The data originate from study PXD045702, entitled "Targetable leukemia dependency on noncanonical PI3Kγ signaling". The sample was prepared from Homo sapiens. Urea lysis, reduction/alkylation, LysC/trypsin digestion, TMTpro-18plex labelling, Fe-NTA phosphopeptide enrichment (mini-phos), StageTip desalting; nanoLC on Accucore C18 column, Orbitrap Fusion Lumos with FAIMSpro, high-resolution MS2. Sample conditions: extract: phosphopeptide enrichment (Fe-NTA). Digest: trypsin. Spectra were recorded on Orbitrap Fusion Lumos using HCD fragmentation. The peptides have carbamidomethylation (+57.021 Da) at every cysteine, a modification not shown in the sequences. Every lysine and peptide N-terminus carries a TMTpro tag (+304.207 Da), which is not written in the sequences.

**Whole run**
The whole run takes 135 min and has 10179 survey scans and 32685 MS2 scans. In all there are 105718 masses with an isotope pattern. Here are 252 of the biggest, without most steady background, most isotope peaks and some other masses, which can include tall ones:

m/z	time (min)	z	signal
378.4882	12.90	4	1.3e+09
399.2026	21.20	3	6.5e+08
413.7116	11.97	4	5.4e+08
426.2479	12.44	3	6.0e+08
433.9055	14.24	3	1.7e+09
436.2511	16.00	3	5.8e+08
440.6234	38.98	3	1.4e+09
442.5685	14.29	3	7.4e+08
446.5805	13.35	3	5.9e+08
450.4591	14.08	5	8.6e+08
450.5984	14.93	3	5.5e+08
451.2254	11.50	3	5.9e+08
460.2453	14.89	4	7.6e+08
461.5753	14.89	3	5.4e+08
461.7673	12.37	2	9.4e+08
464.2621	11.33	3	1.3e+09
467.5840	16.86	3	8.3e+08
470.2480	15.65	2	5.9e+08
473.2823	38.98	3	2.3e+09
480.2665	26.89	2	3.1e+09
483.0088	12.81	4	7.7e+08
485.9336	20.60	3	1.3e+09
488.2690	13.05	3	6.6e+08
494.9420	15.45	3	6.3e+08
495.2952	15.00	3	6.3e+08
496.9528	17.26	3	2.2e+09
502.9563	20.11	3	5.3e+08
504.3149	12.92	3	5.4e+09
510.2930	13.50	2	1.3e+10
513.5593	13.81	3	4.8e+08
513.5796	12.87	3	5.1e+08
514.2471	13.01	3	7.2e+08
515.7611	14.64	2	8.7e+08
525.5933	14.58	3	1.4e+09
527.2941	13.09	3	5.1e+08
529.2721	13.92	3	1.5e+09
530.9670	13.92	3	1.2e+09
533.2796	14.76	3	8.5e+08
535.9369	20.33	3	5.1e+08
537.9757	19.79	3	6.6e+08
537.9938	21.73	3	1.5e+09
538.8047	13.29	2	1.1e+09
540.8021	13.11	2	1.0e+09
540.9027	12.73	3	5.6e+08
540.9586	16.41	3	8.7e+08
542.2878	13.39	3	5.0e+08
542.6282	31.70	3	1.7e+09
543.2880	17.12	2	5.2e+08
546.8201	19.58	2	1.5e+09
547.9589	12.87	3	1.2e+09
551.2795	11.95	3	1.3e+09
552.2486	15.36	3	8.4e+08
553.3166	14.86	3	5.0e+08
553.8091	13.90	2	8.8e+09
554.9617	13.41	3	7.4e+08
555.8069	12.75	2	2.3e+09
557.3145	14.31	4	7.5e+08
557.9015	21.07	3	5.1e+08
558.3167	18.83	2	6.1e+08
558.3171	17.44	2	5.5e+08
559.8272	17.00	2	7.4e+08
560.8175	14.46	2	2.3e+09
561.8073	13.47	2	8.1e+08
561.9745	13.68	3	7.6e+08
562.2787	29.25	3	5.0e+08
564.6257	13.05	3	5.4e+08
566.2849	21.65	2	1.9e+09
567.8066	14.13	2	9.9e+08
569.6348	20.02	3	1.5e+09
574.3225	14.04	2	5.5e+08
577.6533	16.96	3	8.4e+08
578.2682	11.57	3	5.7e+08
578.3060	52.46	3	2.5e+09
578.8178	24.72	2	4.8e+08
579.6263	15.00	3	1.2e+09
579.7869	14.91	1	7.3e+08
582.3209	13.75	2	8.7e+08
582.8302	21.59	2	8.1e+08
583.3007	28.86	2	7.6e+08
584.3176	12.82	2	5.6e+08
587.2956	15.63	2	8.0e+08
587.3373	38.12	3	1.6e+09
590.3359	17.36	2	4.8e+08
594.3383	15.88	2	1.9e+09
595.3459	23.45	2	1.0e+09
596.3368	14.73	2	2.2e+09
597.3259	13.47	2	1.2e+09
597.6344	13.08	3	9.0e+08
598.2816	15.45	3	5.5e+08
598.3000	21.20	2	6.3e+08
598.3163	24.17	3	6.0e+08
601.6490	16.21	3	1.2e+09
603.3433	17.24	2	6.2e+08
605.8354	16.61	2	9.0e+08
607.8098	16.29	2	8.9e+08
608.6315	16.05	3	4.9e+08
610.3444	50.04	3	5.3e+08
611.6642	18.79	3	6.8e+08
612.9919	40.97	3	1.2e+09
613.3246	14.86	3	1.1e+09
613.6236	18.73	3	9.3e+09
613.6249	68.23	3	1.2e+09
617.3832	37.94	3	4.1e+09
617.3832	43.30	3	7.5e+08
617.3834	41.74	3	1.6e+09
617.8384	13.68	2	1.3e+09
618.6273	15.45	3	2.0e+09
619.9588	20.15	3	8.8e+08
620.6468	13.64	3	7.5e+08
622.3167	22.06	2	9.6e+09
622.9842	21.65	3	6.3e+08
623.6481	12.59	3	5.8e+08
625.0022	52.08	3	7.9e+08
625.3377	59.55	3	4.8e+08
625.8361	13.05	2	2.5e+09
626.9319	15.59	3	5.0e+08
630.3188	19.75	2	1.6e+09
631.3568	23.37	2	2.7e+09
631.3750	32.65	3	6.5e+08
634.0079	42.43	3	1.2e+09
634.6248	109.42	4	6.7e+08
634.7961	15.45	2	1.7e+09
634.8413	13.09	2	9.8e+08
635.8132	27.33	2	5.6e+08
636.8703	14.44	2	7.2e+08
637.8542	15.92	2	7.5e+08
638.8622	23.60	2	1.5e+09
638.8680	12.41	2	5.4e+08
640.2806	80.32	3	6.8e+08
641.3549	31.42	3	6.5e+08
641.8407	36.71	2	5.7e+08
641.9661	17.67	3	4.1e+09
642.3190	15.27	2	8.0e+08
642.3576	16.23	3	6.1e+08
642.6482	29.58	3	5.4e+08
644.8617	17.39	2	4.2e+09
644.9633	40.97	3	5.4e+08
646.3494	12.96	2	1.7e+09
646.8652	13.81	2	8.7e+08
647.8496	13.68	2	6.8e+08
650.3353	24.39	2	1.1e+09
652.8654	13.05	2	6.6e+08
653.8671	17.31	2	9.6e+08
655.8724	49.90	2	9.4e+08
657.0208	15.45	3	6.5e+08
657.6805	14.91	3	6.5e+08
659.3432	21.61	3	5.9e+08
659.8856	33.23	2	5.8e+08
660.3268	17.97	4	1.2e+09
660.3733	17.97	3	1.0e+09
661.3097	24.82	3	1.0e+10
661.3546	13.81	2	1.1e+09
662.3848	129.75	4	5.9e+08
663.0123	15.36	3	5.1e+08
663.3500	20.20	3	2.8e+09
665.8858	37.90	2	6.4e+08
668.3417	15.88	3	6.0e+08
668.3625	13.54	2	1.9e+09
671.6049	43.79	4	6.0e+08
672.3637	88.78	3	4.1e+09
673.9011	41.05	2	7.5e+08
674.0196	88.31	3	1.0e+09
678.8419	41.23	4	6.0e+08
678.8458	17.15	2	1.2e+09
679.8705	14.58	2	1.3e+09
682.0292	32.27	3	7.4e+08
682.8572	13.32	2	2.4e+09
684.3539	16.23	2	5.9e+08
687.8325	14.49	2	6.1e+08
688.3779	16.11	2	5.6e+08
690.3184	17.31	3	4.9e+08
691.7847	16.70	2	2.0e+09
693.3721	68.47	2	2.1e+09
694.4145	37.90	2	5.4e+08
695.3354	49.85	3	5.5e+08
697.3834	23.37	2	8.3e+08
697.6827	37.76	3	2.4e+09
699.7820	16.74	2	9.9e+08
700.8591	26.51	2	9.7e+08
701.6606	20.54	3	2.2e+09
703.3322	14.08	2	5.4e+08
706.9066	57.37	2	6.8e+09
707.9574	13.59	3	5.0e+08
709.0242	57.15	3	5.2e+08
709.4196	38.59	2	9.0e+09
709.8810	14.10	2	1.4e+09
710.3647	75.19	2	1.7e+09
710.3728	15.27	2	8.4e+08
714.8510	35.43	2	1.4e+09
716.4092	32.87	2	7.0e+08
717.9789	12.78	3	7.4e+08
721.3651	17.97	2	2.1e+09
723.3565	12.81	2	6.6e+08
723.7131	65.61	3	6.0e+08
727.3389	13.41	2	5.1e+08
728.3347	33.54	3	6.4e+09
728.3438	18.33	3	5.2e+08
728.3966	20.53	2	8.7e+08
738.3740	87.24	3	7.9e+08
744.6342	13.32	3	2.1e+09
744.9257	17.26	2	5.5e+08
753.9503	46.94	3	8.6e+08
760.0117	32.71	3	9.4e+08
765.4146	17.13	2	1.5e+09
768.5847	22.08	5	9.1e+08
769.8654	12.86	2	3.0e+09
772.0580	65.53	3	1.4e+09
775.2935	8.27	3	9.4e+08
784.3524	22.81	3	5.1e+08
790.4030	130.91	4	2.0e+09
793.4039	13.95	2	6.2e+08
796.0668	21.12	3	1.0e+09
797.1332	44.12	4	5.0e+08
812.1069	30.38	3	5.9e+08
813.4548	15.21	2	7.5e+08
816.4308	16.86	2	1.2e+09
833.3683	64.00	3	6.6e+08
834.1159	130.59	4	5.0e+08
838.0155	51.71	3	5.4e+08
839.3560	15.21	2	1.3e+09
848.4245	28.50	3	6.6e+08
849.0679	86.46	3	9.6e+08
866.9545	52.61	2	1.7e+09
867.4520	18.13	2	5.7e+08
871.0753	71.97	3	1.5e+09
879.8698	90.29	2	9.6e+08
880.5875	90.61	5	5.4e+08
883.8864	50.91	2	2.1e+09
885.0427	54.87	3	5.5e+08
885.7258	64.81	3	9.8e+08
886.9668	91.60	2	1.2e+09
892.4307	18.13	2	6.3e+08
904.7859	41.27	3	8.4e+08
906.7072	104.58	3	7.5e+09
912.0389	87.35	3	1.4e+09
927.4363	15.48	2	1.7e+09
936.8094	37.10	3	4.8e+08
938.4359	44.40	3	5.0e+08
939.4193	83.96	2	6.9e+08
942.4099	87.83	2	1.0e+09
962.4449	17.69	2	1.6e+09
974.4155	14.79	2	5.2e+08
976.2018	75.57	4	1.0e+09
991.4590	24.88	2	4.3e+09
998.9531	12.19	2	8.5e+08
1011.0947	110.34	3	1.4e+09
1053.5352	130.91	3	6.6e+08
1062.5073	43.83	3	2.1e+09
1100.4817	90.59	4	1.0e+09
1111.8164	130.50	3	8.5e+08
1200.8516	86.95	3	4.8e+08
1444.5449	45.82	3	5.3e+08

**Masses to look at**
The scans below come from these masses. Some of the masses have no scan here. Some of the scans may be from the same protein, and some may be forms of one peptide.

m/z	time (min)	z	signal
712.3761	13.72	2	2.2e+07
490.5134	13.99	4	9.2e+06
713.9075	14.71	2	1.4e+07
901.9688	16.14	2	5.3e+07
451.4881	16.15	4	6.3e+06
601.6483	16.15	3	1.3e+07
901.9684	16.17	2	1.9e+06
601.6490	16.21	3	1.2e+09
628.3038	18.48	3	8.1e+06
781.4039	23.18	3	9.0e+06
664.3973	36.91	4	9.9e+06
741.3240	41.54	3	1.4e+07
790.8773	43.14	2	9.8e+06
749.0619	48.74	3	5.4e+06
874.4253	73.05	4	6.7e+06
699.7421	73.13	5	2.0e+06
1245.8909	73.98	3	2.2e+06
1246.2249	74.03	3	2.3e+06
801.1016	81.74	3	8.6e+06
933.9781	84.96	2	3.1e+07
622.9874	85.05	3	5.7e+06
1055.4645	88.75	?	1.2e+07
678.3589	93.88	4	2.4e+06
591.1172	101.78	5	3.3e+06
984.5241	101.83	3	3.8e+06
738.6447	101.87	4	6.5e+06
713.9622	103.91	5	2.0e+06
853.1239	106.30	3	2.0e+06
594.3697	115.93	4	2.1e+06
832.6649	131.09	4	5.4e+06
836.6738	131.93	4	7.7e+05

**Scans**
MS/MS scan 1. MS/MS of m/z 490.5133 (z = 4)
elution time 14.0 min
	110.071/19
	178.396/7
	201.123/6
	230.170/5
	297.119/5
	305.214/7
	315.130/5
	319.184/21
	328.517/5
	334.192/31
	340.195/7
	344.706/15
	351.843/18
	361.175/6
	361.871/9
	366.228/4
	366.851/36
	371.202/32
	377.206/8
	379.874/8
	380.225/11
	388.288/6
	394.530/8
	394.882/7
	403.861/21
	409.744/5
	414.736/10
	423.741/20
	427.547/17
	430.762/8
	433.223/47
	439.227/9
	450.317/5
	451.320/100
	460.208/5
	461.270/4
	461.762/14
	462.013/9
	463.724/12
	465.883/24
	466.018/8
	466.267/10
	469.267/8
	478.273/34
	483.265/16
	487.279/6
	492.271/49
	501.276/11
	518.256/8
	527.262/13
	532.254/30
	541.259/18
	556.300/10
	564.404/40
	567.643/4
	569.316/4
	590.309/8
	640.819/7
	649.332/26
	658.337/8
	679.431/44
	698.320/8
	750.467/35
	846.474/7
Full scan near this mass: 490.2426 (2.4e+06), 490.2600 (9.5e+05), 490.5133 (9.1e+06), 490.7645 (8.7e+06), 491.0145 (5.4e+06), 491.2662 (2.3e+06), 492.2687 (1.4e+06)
ID: RSAS(ph)ASHQADIK (confidence 0.75) / RS(ph)ASASHQADIK (confidence 0.20)
From: Delta(14)-sterol reductase LBR (LBR, Q14739)
Peak assignments for the first candidate:
451.320 → y(1)
564.404 → y(2)
679.431 → y(3)
750.467 → y(4)
541.259 → b(7)^2
361.175 → b(7)^3
403.861 → b(8)^3
698.320 → b(10)^2
465.883 → b(10)^3
430.762 → y(5)-H2O^2
344.706 → b(4)-H3PO4^2
380.225 → b(5)-H3PO4^2
846.474 → b(6)-H3PO4
423.741 → b(6)-H3PO4^2
463.724 → b(6)-H2O^2
492.271 → b(7)-H3PO4^2
532.254 → b(7)-H2O^2
556.300 → b(8)-H3PO4^2
649.332 → b(10)-H3PO4^2
466.018 → p-H3PO4^4
315.130 → int. QAD
110.071 → H immonium
305.214 → whole tag
466.267 → p-H3PO4^4 M+1

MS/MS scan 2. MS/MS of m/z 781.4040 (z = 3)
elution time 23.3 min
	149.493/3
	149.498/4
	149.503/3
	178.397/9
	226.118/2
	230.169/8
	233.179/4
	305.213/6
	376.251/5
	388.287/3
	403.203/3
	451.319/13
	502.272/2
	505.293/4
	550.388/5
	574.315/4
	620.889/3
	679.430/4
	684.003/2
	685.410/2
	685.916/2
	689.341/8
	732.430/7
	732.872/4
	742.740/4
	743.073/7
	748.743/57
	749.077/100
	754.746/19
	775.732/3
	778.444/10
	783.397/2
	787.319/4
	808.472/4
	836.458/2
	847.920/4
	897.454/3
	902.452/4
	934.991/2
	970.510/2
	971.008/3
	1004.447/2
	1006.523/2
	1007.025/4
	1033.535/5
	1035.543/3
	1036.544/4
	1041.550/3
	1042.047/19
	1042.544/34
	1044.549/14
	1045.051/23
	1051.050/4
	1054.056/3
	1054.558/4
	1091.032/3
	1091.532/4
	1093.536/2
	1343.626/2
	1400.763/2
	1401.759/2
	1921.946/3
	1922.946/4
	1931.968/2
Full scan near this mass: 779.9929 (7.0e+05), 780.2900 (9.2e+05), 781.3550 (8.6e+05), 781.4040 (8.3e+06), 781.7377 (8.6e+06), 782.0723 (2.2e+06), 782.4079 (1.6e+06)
ID: AES(ph)DGEEKEEVK (confidence 0.99)
From: Small subunit processome component 20 homolog (UTP20, O75691)
Peak assignments:
451.319 → y(1)
550.388 → y(2)
679.430 → y(3)
808.472 → y(4)
620.889 → y(5)^2
685.410 → y(6)^2
778.444 → y(8)^2
376.251 → b(1)
505.293 → b(2)
787.319 → b(4)
934.991 → y(11)-H3PO4^2
574.315 → b(3)-H3PO4
689.341 → b(4)-H3PO4
1004.447 → b(7)-H3PO4
783.397 → b(9)-H3PO4^2
847.920 → b(10)-H3PO4^2
897.454 → b(11)-H3PO4^2
748.743 → p-H3PO4^3
775.732 → p-NH3^3
305.213 → whole tag
685.916 → y(6)^2 M+1
749.077 → p-H3PO4^3 M+1

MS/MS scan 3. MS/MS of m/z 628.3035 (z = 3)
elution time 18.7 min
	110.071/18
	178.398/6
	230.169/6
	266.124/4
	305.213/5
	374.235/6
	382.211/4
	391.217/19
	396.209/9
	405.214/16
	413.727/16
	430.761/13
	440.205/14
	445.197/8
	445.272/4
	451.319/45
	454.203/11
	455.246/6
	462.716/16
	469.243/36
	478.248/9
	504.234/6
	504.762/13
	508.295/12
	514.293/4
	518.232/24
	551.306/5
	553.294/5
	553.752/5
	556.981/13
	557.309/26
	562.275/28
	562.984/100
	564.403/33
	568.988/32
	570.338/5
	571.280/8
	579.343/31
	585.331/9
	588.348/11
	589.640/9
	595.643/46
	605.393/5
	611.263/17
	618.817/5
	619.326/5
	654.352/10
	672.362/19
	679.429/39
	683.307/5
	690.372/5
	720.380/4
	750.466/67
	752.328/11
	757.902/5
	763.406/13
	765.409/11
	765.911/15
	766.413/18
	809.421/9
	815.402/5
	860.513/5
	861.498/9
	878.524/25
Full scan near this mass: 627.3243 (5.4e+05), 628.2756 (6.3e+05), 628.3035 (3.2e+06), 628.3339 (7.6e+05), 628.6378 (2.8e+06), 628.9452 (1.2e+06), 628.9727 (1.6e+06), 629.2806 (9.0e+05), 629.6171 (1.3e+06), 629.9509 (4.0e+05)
ID: S(ph)AS(ph)ASHQADIK (confidence 0.75) / S(ph)ASAS(ph)HQADIK (confidence 0.25)
From: Delta(14)-sterol reductase LBR (LBR, Q14739)
Peak assignments for the first candidate:
451.319 → y(1)
564.403 → y(2)
679.429 → y(3)
750.466 → y(4)
878.524 → y(5)
508.295 → y(6)^2
860.513 → y(5)-H2O
861.498 → y(5)-NH3
430.761 → y(5)-H2O^2
445.272 → b(2)-H3PO4
683.307 → b(4)-H3PO4
454.203 → b(6)-H3PO4^2
518.232 → b(7)-H3PO4^2
553.752 → b(8)-H3PO4^2
611.263 → b(9)-H3PO4^2
595.643 → p-H3PO4^3
110.071 → H immonium
305.213 → whole tag

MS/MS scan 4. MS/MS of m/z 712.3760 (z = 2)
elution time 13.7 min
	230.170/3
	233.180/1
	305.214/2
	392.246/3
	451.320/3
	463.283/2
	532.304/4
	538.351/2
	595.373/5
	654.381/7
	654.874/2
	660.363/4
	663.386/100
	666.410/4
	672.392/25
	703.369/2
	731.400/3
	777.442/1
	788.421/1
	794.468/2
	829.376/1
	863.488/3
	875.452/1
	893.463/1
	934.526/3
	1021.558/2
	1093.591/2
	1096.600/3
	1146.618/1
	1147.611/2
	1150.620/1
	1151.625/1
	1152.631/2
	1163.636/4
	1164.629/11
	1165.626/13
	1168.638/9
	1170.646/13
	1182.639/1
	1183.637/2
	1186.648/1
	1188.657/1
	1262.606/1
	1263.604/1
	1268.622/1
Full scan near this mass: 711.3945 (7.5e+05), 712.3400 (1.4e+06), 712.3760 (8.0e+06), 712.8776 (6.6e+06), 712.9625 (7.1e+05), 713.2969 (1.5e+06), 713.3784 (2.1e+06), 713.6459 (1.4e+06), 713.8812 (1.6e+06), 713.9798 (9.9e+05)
ID: SAS(ph)QAGSK (confidence 0.99)
From: Centromere protein V (CENPV, Q7Z7K6)
Peak assignments:
451.320 → y(1)
538.351 → y(2)
595.373 → y(3)
666.410 → y(4)
794.468 → y(5)
392.246 → b(1)
463.283 → b(2)
829.376 → b(5)
777.442 → y(5)-NH3
863.488 → y(6)-H3PO4
934.526 → y(7)-H3PO4
532.304 → b(3)-H3PO4
660.363 → b(4)-H3PO4
731.400 → b(5)-H3PO4
788.421 → b(6)-H3PO4
875.452 → b(7)-H3PO4
663.386 → p-H3PO4^2
703.369 → p-H2O^2
305.214 → whole tag

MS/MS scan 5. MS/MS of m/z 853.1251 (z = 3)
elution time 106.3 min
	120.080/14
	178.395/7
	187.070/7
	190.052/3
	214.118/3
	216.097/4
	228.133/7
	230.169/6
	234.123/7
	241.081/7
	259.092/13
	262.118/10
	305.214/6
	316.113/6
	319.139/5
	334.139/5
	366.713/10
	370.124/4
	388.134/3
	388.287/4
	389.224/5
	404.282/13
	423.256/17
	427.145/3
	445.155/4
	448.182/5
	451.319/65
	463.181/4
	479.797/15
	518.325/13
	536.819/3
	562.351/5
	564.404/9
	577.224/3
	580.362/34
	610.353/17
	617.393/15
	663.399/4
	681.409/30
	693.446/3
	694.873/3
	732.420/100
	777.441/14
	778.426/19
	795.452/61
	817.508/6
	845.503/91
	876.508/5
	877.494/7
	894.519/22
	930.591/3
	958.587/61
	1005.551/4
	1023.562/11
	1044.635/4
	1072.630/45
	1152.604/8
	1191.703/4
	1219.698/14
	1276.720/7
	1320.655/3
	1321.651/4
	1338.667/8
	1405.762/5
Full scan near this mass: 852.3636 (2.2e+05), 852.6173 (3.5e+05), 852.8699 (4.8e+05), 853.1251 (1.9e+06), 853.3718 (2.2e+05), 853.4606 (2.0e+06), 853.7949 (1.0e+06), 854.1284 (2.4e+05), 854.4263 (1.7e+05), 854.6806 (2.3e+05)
ID: VNVDIINFGEEEVNTEK (confidence 0.99)
From: 26S proteasome non-ATPase regulatory subunit 4 (PSMD4, P55036) (or a close relative)
Peak assignments:
451.319 → y(1)
580.362 → y(2)
681.409 → y(3)
795.452 → y(4)
894.519 → y(5)
1023.562 → y(6)
1152.604 → y(7)
1338.667 → y(9)
404.282 → b(1)
518.325 → b(2)
617.393 → b(3)
732.420 → b(4)
845.503 → b(5)
958.587 → b(6)
1072.630 → b(7)
1219.698 → b(8)
1276.720 → b(9)
1405.762 → b(10)
562.351 → y(2)-H2O
663.399 → y(3)-H2O
777.441 → y(4)-H2O
778.426 → y(4)-NH3
389.224 → y(4)-H2O^2
876.508 → y(5)-H2O
877.494 → y(5)-NH3
1005.551 → y(6)-H2O
1320.655 → y(9)-H2O
1321.651 → y(9)-NH3
817.508 → a(5)
930.591 → a(6)
1044.635 → a(7)
1191.703 → a(8)
187.070 → int. GE
214.118 → int. NV
216.097 → int. NT
228.133 → int. IN
234.123 → int. NF-CO
241.081 → int. EE-H2O
259.092 → int. EE
262.118 → int. NF
316.113 → int. GEE
319.139 → int. NFG
334.139 → int. FGE
370.124 → int. EEE-H2O
388.134 → int. EEE
445.155 → int. GEEE
448.182 → int. NFGE
463.181 → int. FGEE
120.080 → F immonium
305.214 → whole tag

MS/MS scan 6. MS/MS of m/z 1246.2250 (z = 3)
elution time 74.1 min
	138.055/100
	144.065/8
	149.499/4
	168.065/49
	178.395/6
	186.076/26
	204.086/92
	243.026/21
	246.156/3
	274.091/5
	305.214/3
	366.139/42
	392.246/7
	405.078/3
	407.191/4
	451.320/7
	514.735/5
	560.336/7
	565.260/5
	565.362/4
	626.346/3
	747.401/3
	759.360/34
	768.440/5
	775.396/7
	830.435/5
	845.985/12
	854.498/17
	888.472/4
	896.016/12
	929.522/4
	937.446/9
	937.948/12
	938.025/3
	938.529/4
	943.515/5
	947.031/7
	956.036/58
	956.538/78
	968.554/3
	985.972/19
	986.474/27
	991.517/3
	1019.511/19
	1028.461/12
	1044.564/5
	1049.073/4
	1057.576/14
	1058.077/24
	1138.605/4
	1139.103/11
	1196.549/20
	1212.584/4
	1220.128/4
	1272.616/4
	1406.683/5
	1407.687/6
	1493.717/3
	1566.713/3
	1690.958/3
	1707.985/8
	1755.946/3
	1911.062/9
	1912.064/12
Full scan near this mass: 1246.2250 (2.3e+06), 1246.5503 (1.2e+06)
ID: SYAGFLTVN(HexNAc2Hex10)K picked at isotope +2 (confidence 0.90)
From: Probable serine carboxypeptidase CPVL (CPVL, Q9H3G5)
Peak assignments:
451.320 → y(1)
565.362 → y(2)
392.246 → b(1)
626.346 → b(3)
830.435 → b(5)
943.515 → b(6)
1044.564 → b(7)
138.055 → HexNAc fragment
144.065 → HexNAc fragment
168.065 → HexNAc-2H2O
186.076 → HexNAc-H2O
204.086 → HexNAc
366.139 → HexHexNAc
854.498 → Y0^2
956.036 → Y1^2
1057.576 → Y2^2
1138.605 → Y3^2
1707.985 → Y0
1911.062 → Y1
305.214 → whole tag
956.538 → Y1^2 M+1
1058.077 → Y2^2 M+1
1139.103 → Y3^2 M+1
1912.064 → Y1 M+1

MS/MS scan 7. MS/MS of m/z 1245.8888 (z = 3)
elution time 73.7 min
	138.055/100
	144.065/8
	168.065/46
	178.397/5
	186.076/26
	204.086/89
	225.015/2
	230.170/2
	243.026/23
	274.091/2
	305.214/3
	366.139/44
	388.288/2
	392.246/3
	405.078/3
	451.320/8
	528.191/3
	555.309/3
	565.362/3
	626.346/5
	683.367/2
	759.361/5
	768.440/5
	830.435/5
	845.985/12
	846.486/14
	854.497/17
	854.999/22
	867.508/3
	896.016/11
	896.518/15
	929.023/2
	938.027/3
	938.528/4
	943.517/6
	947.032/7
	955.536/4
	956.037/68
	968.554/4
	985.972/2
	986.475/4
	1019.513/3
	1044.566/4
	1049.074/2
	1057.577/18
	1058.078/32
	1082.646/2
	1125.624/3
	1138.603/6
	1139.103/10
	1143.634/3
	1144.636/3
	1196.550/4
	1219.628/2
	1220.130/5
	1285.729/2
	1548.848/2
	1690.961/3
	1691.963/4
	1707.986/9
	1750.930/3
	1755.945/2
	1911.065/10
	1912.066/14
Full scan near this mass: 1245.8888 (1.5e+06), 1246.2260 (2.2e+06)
ID: SYAGFLTVNK carrying about 2027 Da of N-glycan of unsettled composition, taking the precursor as the M+1 isotope peak (confidence 0.90)
From: Probable serine carboxypeptidase CPVL (CPVL, Q9H3G5)
Peak assignments:
451.320 → y(1)
565.362 → y(2)
1082.646 → y(7)
392.246 → b(1)
555.309 → b(2)
626.346 → b(3)
683.367 → b(4)
830.435 → b(5)
943.517 → b(6)
1044.566 → b(7)
1143.634 → b(8)
1125.624 → b(8)-H2O
138.055 → HexNAc fragment
144.065 → HexNAc fragment
168.065 → HexNAc-2H2O
186.076 → HexNAc-H2O
204.086 → HexNAc
366.139 → HexHexNAc
528.191 → Hex2HexNAc
854.497 → Y0^2
956.037 → Y1^2
1057.577 → Y2^2
1138.603 → Y3^2
1219.628 → Y4^2
1707.986 → Y0
1911.065 → Y1
305.214 → whole tag
854.999 → Y0^2 M+1
1058.078 → Y2^2 M+1
1139.103 → Y3^2 M+1
1144.636 → b(8) M+1
1220.130 → Y4^2 M+1
1912.066 → Y1 M+1

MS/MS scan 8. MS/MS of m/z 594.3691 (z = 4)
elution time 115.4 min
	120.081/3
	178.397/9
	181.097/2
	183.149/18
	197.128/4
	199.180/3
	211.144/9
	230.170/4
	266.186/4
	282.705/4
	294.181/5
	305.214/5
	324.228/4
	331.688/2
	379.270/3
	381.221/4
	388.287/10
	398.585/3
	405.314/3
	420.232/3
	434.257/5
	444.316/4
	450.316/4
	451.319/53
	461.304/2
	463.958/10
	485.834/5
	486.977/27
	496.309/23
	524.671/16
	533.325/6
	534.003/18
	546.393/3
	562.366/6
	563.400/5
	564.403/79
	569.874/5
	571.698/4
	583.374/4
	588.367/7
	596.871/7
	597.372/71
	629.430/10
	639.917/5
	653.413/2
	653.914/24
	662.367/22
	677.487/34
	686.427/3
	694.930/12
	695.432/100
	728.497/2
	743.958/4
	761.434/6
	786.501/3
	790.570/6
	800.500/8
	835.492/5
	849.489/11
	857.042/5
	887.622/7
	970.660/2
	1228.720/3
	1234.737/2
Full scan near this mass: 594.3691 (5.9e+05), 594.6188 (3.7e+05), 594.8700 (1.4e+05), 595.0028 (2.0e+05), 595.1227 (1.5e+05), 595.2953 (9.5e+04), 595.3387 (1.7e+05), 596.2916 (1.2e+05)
ID: EVEVKLT(ph)PLILK (confidence 0.99)
From: Delta(14)-sterol reductase LBR (LBR, Q14739)
Peak assignments:
451.319 → y(1)
564.403 → y(2)
282.705 → y(2)^2
677.487 → y(3)
790.570 → y(4)
887.622 → y(5)
444.316 → y(5)^2
857.042 → y(9)^2
571.698 → y(9)^3
434.257 → b(1)
533.325 → b(2)
662.367 → b(3)
761.434 → b(4)
597.372 → b(5)^2
653.914 → b(6)^2
849.489 → b(9)^2
546.393 → y(2)-H2O
970.660 → y(6)-H3PO4
485.834 → y(6)-H3PO4^2
588.367 → b(5)-H2O^2
695.432 → b(7)-H3PO4^2
743.958 → b(8)-H3PO4^2
800.500 → b(9)-H3PO4^2
569.874 → p-H3PO4^4
183.149 → int. PL-CO
211.144 → int. PL
324.228 → int. PLI
305.214 → whole tag

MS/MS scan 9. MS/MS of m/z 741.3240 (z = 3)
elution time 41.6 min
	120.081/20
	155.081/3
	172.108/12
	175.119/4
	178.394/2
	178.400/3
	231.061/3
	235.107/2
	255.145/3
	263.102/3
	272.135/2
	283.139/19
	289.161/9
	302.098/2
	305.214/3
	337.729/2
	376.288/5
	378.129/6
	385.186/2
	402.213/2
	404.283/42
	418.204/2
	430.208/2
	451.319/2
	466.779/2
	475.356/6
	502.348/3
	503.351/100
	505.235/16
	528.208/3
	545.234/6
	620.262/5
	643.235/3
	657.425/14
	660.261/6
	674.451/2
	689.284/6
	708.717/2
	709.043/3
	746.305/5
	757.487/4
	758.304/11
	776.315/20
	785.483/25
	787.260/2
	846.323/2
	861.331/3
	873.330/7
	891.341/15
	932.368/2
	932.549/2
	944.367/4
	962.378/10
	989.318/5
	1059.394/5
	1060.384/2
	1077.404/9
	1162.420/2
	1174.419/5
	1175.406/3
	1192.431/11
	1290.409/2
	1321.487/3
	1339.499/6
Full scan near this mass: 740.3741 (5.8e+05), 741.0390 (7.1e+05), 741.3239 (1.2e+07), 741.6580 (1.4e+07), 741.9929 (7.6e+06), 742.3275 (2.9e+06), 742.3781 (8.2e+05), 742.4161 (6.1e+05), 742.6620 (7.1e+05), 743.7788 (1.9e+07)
ID: VVPGQFDDADSS(ph)DSENR (confidence 0.98)
From: Serine/threonine-protein kinase RIO1 (RIOK1, Q9BRS2)
Peak assignments:
175.119 → y(1)
289.161 → y(2)
418.204 → y(3)
505.235 → y(4)
620.262 → y(5)
787.260 → y(6)
989.318 → y(8)
1290.409 → y(11)
404.283 → b(1)
503.351 → b(2)
657.425 → b(4)
785.483 → b(5)
932.549 → b(6)
272.135 → y(2)-NH3
689.284 → y(6)-H3PO4
776.315 → y(7)-H3PO4
891.341 → y(8)-H3PO4
962.378 → y(9)-H3PO4
1077.404 → y(10)-H3PO4
1192.431 → y(11)-H3PO4
1339.499 → y(12)-H3PO4
376.288 → a(1)
475.356 → a(2)
757.487 → a(5)
155.081 → int. PG
231.061 → int. DD
235.107 → int. FD-CO
263.102 → int. FD
283.139 → int. PGQ
302.098 → int. DDA
378.129 → int. FDD
430.208 → int. PGQF
545.234 → int. PGQFD
660.261 → int. PGQFDD
120.081 → F immonium
305.214 → whole tag

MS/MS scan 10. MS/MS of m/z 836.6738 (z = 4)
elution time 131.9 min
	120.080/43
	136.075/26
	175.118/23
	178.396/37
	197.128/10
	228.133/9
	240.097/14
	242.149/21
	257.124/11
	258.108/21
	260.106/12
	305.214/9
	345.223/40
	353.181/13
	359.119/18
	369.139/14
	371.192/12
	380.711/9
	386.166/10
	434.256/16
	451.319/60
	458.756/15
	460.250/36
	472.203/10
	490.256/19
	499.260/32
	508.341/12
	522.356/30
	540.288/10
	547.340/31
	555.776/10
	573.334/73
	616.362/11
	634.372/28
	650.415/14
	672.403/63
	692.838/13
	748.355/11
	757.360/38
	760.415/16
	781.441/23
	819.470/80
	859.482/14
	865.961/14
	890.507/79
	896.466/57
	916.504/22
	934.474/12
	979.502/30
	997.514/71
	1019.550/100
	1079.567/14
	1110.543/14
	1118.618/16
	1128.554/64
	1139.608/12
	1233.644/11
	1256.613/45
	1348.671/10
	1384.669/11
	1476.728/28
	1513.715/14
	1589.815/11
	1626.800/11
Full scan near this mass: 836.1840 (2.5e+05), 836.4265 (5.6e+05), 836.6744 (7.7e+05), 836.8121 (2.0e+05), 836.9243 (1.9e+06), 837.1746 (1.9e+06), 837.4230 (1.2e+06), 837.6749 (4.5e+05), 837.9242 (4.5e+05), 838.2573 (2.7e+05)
ID: EISFDTMQQELQIGADDVEAFVIDAVR (confidence 0.99)
From: Eukaryotic translation initiation factor 3 subunit M (EIF3M, Q7L2H7)
Peak assignments:
175.118 → y(1)
345.223 → y(3)
460.250 → y(4)
573.334 → y(5)
672.403 → y(6)
819.470 → y(7)
890.507 → y(8)
1019.550 → y(9)
1118.618 → y(10)
1233.644 → y(11)
1348.671 → y(12)
1476.728 → y(14)
1589.815 → y(15)
434.256 → b(1)
547.340 → b(2)
634.372 → b(3)
781.441 → b(4)
896.466 → b(5)
997.514 → b(6)
1128.554 → b(7)
1256.613 → b(8)
1384.669 → b(9)
1513.715 → b(10)
1626.800 → b(11)
616.362 → b(3)-H2O
979.502 → b(6)-H2O
1110.543 → b(7)-H2O
240.097 → int. QE-H2O
242.149 → int. LQ
257.124 → int. QQ
258.108 → int. QE
260.106 → int. MQ
353.181 → int. QEL-H2O
359.119 → int. GADD
371.192 → int. QEL
386.166 → int. QQE
120.080 → F immonium
305.214 → whole tag

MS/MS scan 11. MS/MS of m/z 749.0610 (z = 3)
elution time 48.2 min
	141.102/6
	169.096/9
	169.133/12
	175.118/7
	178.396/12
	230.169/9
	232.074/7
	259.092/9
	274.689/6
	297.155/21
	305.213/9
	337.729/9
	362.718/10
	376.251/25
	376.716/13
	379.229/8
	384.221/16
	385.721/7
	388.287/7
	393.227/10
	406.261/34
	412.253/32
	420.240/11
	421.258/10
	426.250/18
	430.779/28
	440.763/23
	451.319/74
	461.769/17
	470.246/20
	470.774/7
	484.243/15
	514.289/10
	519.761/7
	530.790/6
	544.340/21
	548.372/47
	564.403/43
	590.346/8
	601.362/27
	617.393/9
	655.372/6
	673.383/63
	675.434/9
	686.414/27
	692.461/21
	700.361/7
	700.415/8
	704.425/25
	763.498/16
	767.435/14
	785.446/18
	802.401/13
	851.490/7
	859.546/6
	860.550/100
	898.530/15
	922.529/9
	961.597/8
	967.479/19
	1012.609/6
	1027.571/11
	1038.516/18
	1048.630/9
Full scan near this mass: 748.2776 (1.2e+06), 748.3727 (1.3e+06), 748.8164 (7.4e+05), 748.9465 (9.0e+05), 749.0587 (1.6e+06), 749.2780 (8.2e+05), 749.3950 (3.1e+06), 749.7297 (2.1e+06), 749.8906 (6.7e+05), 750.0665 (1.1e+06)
ID: APAGPSLEETSVSS(ph)PK (confidence 0.90) / APAGPSLEETSVS(ph)SPK (confidence 0.10)
From: HEAT repeat-containing protein 6 (HEATR6, Q6AI08)
Peak assignments for the first candidate:
451.319 → y(1)
548.372 → y(2)
274.689 → y(2)^2
802.401 → y(4)
376.251 → b(1)
544.340 → b(3)
601.362 → b(4)
785.446 → b(6)
898.530 → b(7)
1027.571 → b(8)
617.393 → y(3)-H3PO4
704.425 → y(4)-H3PO4
767.435 → b(6)-H2O
305.213 → whole tag

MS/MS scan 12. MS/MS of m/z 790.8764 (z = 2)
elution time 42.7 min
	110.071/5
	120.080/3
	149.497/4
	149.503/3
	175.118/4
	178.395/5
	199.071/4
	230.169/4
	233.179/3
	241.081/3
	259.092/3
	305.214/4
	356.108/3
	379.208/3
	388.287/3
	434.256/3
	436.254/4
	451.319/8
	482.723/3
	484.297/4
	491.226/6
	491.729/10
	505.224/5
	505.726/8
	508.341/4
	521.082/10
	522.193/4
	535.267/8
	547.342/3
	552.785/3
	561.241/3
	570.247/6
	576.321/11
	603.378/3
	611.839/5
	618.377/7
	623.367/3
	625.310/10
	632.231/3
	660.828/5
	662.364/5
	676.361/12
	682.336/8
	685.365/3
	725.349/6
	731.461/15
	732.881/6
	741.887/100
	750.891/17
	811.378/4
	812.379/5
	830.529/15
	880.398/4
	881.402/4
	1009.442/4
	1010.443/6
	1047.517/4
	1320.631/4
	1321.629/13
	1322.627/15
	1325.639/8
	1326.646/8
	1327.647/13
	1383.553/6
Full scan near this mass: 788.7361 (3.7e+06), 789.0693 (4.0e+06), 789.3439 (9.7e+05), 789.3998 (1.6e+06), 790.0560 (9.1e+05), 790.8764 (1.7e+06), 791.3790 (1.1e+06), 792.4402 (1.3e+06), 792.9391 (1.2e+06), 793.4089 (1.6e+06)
ID: MTIS(ph)QQEFGR (confidence 0.75) / MT(ph)ISQQEFGR (confidence 0.15)
From: 26S proteasome non-ATPase regulatory subunit 4 (PSMD4, P55036)
Peak assignments for the first candidate:
175.118 → y(1)
379.208 → y(3)
436.254 → b(1)
491.226 → y(4)-NH3
1047.517 → y(9)-H3PO4
741.887 → p-H3PO4^2
120.080 → F immonium
305.214 → whole tag

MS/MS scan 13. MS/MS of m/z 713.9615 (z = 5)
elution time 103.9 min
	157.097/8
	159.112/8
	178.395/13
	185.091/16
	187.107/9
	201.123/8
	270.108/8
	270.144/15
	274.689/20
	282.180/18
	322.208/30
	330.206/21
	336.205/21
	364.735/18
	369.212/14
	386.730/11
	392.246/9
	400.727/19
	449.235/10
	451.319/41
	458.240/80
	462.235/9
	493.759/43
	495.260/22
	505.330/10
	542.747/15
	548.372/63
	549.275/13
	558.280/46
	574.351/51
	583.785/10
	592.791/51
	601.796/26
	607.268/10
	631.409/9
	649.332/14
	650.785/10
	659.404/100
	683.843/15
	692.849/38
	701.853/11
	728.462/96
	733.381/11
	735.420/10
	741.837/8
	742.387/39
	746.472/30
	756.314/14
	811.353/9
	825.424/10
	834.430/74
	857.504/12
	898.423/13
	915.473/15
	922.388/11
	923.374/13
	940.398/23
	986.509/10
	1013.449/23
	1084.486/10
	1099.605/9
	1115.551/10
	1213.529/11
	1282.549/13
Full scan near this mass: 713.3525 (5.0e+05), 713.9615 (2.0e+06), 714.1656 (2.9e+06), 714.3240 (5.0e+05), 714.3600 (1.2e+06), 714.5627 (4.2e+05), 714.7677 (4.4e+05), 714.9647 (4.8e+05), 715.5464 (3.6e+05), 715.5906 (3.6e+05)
ID: not identified

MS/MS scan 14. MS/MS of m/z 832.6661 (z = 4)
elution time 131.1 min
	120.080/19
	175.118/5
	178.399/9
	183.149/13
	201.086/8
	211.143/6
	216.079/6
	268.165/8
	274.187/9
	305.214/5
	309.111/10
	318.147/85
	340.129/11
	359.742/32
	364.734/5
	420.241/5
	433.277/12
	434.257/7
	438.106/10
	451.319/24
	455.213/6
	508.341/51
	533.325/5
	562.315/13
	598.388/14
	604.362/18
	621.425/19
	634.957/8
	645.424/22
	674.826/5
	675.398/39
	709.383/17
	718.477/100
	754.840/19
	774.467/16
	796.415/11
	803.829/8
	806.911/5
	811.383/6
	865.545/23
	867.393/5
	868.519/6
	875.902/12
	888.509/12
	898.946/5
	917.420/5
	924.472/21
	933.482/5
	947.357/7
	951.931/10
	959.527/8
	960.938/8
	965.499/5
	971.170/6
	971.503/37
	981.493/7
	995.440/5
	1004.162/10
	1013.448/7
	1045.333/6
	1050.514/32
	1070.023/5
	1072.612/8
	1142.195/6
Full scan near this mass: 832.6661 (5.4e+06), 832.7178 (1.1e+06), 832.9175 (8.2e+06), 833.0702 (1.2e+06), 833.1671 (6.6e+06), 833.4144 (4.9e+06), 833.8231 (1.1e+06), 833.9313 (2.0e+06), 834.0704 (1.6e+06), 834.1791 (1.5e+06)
ID: EQFSQGS(ph)PSNCLETSLAEIFPLGK (confidence 0.90) / EQFSQGSPS(ph)NCLETSLAEIFPLGK (confidence 0.05)
From: Fructose-2,6-bisphosphatase TIGAR (TIGAR, Q9NQ88)
Peak assignments for the first candidate:
451.319 → y(1)
508.341 → y(2)
621.425 → y(3)
718.477 → y(4)
359.742 → y(4)^2
865.545 → y(5)
433.277 → y(5)^2
434.257 → b(1)
562.315 → b(2)
709.383 → b(3)
796.415 → b(4)
924.472 → b(5)
981.493 → b(6)
1050.514 → b(7)-H3PO4
183.149 → int. PL-CO
201.086 → int. AE
211.143 → int. PL
268.165 → int. PLG
120.080 → F immonium
305.214 → whole tag

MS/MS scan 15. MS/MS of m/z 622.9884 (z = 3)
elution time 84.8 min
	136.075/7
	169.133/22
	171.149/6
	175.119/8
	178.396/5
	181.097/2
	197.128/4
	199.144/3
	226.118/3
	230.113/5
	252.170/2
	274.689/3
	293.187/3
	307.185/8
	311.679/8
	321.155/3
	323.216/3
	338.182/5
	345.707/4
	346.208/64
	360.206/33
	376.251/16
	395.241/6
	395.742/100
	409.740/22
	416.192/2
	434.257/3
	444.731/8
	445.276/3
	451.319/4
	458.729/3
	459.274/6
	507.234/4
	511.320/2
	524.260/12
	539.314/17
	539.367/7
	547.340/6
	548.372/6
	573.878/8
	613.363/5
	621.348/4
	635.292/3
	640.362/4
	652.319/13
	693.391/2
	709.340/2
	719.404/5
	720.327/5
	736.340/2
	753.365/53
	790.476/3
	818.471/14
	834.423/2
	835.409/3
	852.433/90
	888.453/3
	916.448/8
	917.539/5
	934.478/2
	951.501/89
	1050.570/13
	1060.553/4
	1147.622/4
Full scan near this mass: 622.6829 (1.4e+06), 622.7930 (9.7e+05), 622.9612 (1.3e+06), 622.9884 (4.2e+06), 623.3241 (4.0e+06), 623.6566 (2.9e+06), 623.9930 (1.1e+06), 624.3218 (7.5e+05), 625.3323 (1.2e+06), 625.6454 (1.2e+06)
ID: AYT(ph)PVVVTQWYR (confidence 0.99)
From: Cyclin-dependent kinase 11A (CDK11A, Q9UQ88)
Peak assignments:
175.119 → y(1)
338.182 → y(2)
524.260 → y(3)
652.319 → y(4)
753.365 → y(5)
852.433 → y(6)
951.501 → y(7)
1050.570 → y(8)
1147.622 → y(9)
376.251 → b(1)
539.314 → b(2)
720.327 → b(3)
916.448 → b(5)
321.155 → y(2)-NH3
507.234 → y(3)-NH3
635.292 → y(4)-NH3
736.340 → y(5)-NH3
834.423 → y(6)-H2O
835.409 → y(6)-NH3
934.478 → y(7)-NH3
719.404 → b(4)-H3PO4
818.471 → b(5)-H3PO4
917.539 → b(6)-H3PO4
511.320 → a(2)
888.453 → a(5)
169.133 → int. PV-CO
171.149 → int. VV-CO
197.128 → int. PV
199.144 → int. VV
230.113 → int. TQ
416.192 → int. TQW
136.075 → Y immonium

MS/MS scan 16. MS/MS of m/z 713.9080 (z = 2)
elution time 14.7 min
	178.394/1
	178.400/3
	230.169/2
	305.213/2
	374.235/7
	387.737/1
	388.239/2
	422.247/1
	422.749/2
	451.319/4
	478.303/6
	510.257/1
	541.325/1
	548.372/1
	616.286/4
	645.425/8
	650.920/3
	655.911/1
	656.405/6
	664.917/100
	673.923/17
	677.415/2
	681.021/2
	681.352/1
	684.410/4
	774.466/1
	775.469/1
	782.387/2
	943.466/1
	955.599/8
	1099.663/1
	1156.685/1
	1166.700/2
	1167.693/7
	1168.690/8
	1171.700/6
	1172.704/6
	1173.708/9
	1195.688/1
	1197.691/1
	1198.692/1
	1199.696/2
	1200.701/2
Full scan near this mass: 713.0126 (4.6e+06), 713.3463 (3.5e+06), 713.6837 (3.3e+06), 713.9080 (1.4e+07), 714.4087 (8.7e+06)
ID: S(ph)PGRPPK (confidence 0.95)
From: Delta(14)-sterol reductase LBR (LBR, Q14739)
Peak assignments:
451.319 → y(1)
548.372 → y(2)
645.425 → y(3)
955.599 → y(6)
478.303 → y(6)^2
782.387 → b(4)
684.410 → b(4)-H3PO4
664.917 → p-H3PO4^2
305.213 → whole tag

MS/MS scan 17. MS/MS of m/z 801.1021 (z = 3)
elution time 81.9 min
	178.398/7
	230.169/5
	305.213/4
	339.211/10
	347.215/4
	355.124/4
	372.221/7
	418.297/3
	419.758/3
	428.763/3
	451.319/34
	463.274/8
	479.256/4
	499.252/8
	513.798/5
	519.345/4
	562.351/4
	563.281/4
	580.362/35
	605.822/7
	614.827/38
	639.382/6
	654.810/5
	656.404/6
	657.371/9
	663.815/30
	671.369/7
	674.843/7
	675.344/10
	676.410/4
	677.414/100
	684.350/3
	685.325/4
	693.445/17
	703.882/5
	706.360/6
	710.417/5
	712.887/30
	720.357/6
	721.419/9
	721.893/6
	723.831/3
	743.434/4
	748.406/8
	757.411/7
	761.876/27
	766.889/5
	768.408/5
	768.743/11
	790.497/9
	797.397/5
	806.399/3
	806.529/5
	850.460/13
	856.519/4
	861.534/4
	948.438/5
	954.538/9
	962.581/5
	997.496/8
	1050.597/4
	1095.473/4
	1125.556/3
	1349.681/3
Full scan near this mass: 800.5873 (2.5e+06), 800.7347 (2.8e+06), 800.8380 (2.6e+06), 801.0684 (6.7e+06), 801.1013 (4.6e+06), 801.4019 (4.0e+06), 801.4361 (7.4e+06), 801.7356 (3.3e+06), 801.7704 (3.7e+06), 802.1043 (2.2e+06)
ID: LTHSLS(ph)TSDITAIPEK (confidence 0.95)
From: Protein Mdm4 (MDM4, O15151)
Peak assignments:
451.319 → y(1)
580.362 → y(2)
677.414 → y(3)
339.211 → y(3)^2
790.497 → y(4)
861.534 → y(5)
962.581 → y(6)
418.297 → b(1)
519.345 → b(2)
656.404 → b(3)
743.434 → b(4)
372.221 → b(4)^2
856.519 → b(5)
428.763 → b(5)^2
663.815 → b(9)^2
720.357 → b(10)^2
806.399 → b(12)^2
562.351 → y(2)-H2O
419.758 → b(5)-H2O^2
463.274 → b(6)-H3PO4^2
513.798 → b(7)-H3PO4^2
614.827 → b(9)-H3PO4^2
654.810 → b(9)-H2O^2
671.369 → b(10)-H3PO4^2
721.893 → b(11)-H3PO4^2
761.876 → b(11)-H2O^2
757.411 → b(12)-H3PO4^2
797.397 → b(12)-H2O^2
305.213 → whole tag

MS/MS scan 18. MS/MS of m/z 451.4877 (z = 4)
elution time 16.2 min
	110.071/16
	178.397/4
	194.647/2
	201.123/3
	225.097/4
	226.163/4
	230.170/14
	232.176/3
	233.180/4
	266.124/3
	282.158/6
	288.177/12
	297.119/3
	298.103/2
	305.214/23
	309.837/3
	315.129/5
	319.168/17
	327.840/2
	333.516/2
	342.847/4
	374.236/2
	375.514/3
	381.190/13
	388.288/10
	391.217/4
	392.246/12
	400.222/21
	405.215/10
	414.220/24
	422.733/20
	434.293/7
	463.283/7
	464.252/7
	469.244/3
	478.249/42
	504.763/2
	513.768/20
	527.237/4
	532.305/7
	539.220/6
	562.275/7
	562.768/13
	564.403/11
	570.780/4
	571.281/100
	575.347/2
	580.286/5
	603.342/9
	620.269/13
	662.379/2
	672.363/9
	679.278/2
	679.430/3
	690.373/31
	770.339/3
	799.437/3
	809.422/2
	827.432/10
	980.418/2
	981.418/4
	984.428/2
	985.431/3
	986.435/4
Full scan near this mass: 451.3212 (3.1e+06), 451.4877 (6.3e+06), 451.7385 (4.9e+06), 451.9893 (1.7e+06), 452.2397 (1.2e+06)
ID: SAS(ph)ASHQADIK (confidence 0.95) / SASAS(ph)HQADIK (confidence 0.05)
From: Delta(14)-sterol reductase LBR (LBR, Q14739)
Peak assignments for the first candidate:
226.163 → y(1)^2
564.403 → y(2)
679.430 → y(3)
392.246 → b(1)
463.283 → b(2)
527.237 → b(7)^2
620.269 → b(9)^2
434.293 → y(1)-NH3
532.305 → b(3)-H3PO4
603.342 → b(4)-H3PO4
690.373 → b(5)-H3PO4
770.339 → b(5)-H2O
827.432 → b(6)-H3PO4
414.220 → b(6)-H3PO4^2
478.249 → b(7)-H3PO4^2
513.768 → b(8)-H3PO4^2
571.281 → b(9)-H3PO4^2
225.097 → int. SH
266.124 → int. HQ
315.129 → int. QAD
110.071 → H immonium
305.214 → whole tag

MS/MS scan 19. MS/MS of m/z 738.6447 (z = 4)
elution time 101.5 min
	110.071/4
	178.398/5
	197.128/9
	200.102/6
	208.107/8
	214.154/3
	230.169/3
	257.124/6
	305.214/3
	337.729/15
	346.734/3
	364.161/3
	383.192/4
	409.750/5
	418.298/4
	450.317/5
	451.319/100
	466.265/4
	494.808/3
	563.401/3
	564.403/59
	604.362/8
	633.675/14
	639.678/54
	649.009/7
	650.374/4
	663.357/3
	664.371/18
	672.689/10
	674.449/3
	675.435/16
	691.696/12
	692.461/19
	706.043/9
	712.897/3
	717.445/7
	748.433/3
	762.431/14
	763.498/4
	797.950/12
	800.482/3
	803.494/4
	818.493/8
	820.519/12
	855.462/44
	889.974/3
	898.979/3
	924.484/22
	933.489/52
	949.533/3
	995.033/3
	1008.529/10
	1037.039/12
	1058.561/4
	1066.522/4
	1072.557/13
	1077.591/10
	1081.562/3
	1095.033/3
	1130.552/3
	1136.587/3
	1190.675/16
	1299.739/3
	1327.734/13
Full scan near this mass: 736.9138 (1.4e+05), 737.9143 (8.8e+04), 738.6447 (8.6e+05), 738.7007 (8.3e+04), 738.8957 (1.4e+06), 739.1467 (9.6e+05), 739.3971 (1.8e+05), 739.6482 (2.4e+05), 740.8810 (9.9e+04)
ID: LGELTMQLHPVADSS(ph)PAGAQIK (confidence 0.85) / LGELTMQLHPVADS(ph)SPAGAQIK (confidence 0.15)
From: a variant or close relative of BPTF-associated chromatin complex component 1 (BACC1, Q8IXM2)
Peak assignments for the first candidate:
451.319 → y(1)
564.403 → y(2)
692.461 → y(3)
346.734 → y(3)^2
763.498 → y(4)
820.519 → y(5)
494.808 → y(7)^2
418.298 → b(1)
604.362 → b(3)
717.445 → b(4)
818.493 → b(5)
949.533 → b(6)
1077.591 → b(7)
1190.675 → b(8)
1327.734 → b(9)
664.371 → b(9)^2
712.897 → b(10)^2
762.431 → b(11)^2
797.950 → b(12)^2
855.462 → b(13)^2
898.979 → b(14)^2
1066.522 → b(17)^2
1095.033 → b(18)^2
1130.552 → b(19)^2
674.449 → y(3)-H2O
675.435 → y(3)-NH3
803.494 → y(5)-NH3
800.482 → b(5)-H2O
889.974 → b(14)-H2O^2
933.489 → b(15)-H3PO4^2
1081.562 → b(19)-H3PO4^2
1299.739 → a(9)
197.128 → int. PV
200.102 → int. AQ
257.124 → int. GAQ
383.192 → int. PVAD
110.071 → H immonium
305.214 → whole tag

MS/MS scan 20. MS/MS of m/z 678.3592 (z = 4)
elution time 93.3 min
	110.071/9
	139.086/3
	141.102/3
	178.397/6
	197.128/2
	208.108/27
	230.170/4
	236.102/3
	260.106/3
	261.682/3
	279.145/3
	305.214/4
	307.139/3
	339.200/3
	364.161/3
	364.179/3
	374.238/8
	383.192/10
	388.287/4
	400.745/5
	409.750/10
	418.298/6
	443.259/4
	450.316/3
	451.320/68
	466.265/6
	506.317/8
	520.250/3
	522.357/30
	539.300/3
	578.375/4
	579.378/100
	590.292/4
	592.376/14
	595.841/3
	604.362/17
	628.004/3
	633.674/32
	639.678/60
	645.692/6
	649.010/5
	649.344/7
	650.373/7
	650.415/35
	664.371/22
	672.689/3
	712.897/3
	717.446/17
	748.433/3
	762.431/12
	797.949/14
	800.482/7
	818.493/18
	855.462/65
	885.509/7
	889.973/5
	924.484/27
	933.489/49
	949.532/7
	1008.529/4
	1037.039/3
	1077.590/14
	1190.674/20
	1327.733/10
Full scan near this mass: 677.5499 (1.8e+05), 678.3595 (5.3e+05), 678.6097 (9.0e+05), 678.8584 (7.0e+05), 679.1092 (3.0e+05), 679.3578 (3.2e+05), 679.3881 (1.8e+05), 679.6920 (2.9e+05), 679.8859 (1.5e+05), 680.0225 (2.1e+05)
ID: LGELTMQLHPVADSS(ph)PAGAK (confidence 0.55) / LGELTMQLHPVADS(ph)SPAGAK (confidence 0.45)
From: BPTF-associated chromatin complex component 1 (BACC1, Q8IXM2)
Peak assignments for the first candidate:
451.320 → y(1)
522.357 → y(2)
261.682 → y(2)^2
579.378 → y(3)
650.415 → y(4)
374.238 → y(5)^2
418.298 → b(1)
604.362 → b(3)
717.446 → b(4)
818.493 → b(5)
949.532 → b(6)
1077.590 → b(7)
1190.674 → b(8)
1327.733 → b(9)
664.371 → b(9)^2
712.897 → b(10)^2
762.431 → b(11)^2
797.949 → b(12)^2
855.462 → b(13)^2
800.482 → b(5)-H2O
889.973 → b(14)-H2O^2
933.489 → b(15)-H3PO4^2
197.128 → int. PV
260.106 → int. MQ
383.192 → int. PVAD
110.071 → H immonium
305.214 → whole tag

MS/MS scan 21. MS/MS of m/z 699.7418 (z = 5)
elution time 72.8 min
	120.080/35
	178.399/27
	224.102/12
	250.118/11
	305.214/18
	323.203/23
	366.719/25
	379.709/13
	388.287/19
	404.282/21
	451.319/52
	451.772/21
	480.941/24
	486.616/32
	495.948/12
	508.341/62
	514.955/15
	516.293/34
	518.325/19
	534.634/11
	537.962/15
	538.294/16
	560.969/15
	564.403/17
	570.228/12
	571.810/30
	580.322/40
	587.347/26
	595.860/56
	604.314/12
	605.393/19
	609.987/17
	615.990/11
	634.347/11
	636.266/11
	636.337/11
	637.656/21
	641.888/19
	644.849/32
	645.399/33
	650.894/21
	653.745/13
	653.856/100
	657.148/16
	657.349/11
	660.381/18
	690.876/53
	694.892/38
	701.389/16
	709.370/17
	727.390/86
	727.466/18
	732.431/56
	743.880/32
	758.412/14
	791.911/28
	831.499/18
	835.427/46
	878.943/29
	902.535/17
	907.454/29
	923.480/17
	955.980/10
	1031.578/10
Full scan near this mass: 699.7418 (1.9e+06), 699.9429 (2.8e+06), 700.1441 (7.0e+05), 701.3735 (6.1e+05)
ID: VNS(ph)NGKES(ph)PGSSEFFQEAVSHGK (confidence 0.99)
From: Mesoderm induction early response protein 1 (MIER1, Q8N108)
Peak assignments:
451.319 → y(1)
508.341 → y(2)
645.399 → y(3)
323.203 → y(3)^2
732.431 → y(4)
366.719 → y(4)^2
831.499 → y(5)
902.535 → y(6)
451.772 → y(6)^2
1031.578 → y(7)
516.293 → y(7)^2
580.322 → y(8)^2
653.856 → y(9)^2
727.390 → y(10)^2
791.911 → y(11)^2
835.427 → y(12)^2
878.943 → y(13)^2
907.454 → y(14)^2
955.980 → y(15)^2
637.656 → y(15)^3
404.282 → b(1)
518.325 → b(2)
644.849 → b(6)^2
709.370 → b(7)^2
571.810 → y(8)-NH3^2
587.347 → b(3)-H3PO4
701.389 → b(4)-H3PO4
758.412 → b(5)-H3PO4
595.860 → b(6)-H3PO4^2
636.337 → b(6)-NH3^2
660.381 → b(7)-H3PO4^2
743.880 → b(8)-H3PO4^2
120.080 → F immonium
305.214 → whole tag

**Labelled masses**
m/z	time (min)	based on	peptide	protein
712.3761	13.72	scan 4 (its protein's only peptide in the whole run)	SAS(ph)QAGSK	CENPV (rests on one peptide)
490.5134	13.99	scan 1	RSAS(ph)ASHQADIK (site uncertain)	LBR
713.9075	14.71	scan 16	S(ph)PGRPPK	LBR
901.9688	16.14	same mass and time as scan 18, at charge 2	SAS(ph)ASHQADIK (site uncertain)	LBR
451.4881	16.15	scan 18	SAS(ph)ASHQADIK (site uncertain)	LBR
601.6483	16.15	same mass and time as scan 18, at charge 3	SAS(ph)ASHQADIK (site uncertain)	LBR
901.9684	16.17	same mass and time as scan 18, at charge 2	SAS(ph)ASHQADIK (site uncertain)	LBR
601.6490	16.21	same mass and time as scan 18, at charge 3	SAS(ph)ASHQADIK (site uncertain)	LBR
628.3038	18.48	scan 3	S(ph)AS(ph)ASHQADIK (site uncertain)	LBR
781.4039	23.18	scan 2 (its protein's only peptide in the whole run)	AES(ph)DGEEKEEVK	UTP20 (rests on one peptide)
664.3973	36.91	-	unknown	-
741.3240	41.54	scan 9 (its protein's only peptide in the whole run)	VVPGQFDDADSS(ph)DSENR	RIOK1 (rests on one peptide)
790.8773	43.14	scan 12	MTIS(ph)QQEFGR (site uncertain)	PSMD4
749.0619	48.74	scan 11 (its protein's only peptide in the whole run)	APAGPSLEETSVSS(ph)PK (site uncertain)	HEATR6 (rests on one peptide)
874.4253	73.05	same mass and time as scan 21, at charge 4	VNS(ph)NGKES(ph)PGSSEFFQEAVSHGK	MIER1
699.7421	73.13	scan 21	VNS(ph)NGKES(ph)PGSSEFFQEAVSHGK	MIER1
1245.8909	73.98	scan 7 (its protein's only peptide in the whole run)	SYAGFLTVNK carrying about 2027 Da of N-glycan of unsettled composition, taking the precursor as the M+1 isotope peak	CPVL (rests on one peptide)
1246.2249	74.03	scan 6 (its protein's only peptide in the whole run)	SYAGFLTVN(HexNAc2Hex10)K picked at isotope +2	CPVL (rests on one peptide)
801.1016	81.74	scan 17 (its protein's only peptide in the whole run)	LTHSLS(ph)TSDITAIPEK	MDM4 (rests on one peptide)
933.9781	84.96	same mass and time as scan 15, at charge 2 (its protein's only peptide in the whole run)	AYT(ph)PVVVTQWYR	CDK11A (rests on one peptide)
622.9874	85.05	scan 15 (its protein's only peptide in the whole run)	AYT(ph)PVVVTQWYR	CDK11A (rests on one peptide)
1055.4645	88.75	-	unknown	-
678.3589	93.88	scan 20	LGELTMQLHPVADSS(ph)PAGAK (site uncertain)	BACC1
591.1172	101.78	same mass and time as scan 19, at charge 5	LGELTMQLHPVADSS(ph)PAGAQIK (site uncertain)	a variant or close relative of BACC1
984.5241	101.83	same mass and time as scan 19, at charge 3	LGELTMQLHPVADSS(ph)PAGAQIK (site uncertain)	a variant or close relative of BACC1
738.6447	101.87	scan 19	LGELTMQLHPVADSS(ph)PAGAQIK (site uncertain)	a variant or close relative of BACC1
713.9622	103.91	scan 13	unknown	-
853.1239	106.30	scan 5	VNVDIINFGEEEVNTEK	PSMD4 (or a close relative)
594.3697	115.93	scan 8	EVEVKLT(ph)PLILK	LBR
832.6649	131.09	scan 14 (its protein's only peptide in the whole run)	EQFSQGS(ph)PSNCLETSLAEIFPLGK (site uncertain)	TIGAR (rests on one peptide)
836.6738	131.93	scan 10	EISFDTMQQELQIGADDVEAFVIDAVR	EIF3M

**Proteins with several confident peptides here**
- Scans 1, 3, 8, 16 and 18: 4 peptides of Delta(14)-sterol reductase LBR (LBR, Q14739). These scans cover residues 86-92, 96-107 and 112-123 of its 615 residues.
- Scans 5 and 12: 2 peptides of 26S proteasome non-ATPase regulatory subunit 4 (PSMD4, P55036). These scans cover residues 136-152 and 263-272 of its 377 residues. 1 of the peptides could also come from a close relative.
- Scans 19 and 20: 2 peptides of BPTF-associated chromatin complex component 1 (BACC1, Q8IXM2) or of its close relatives.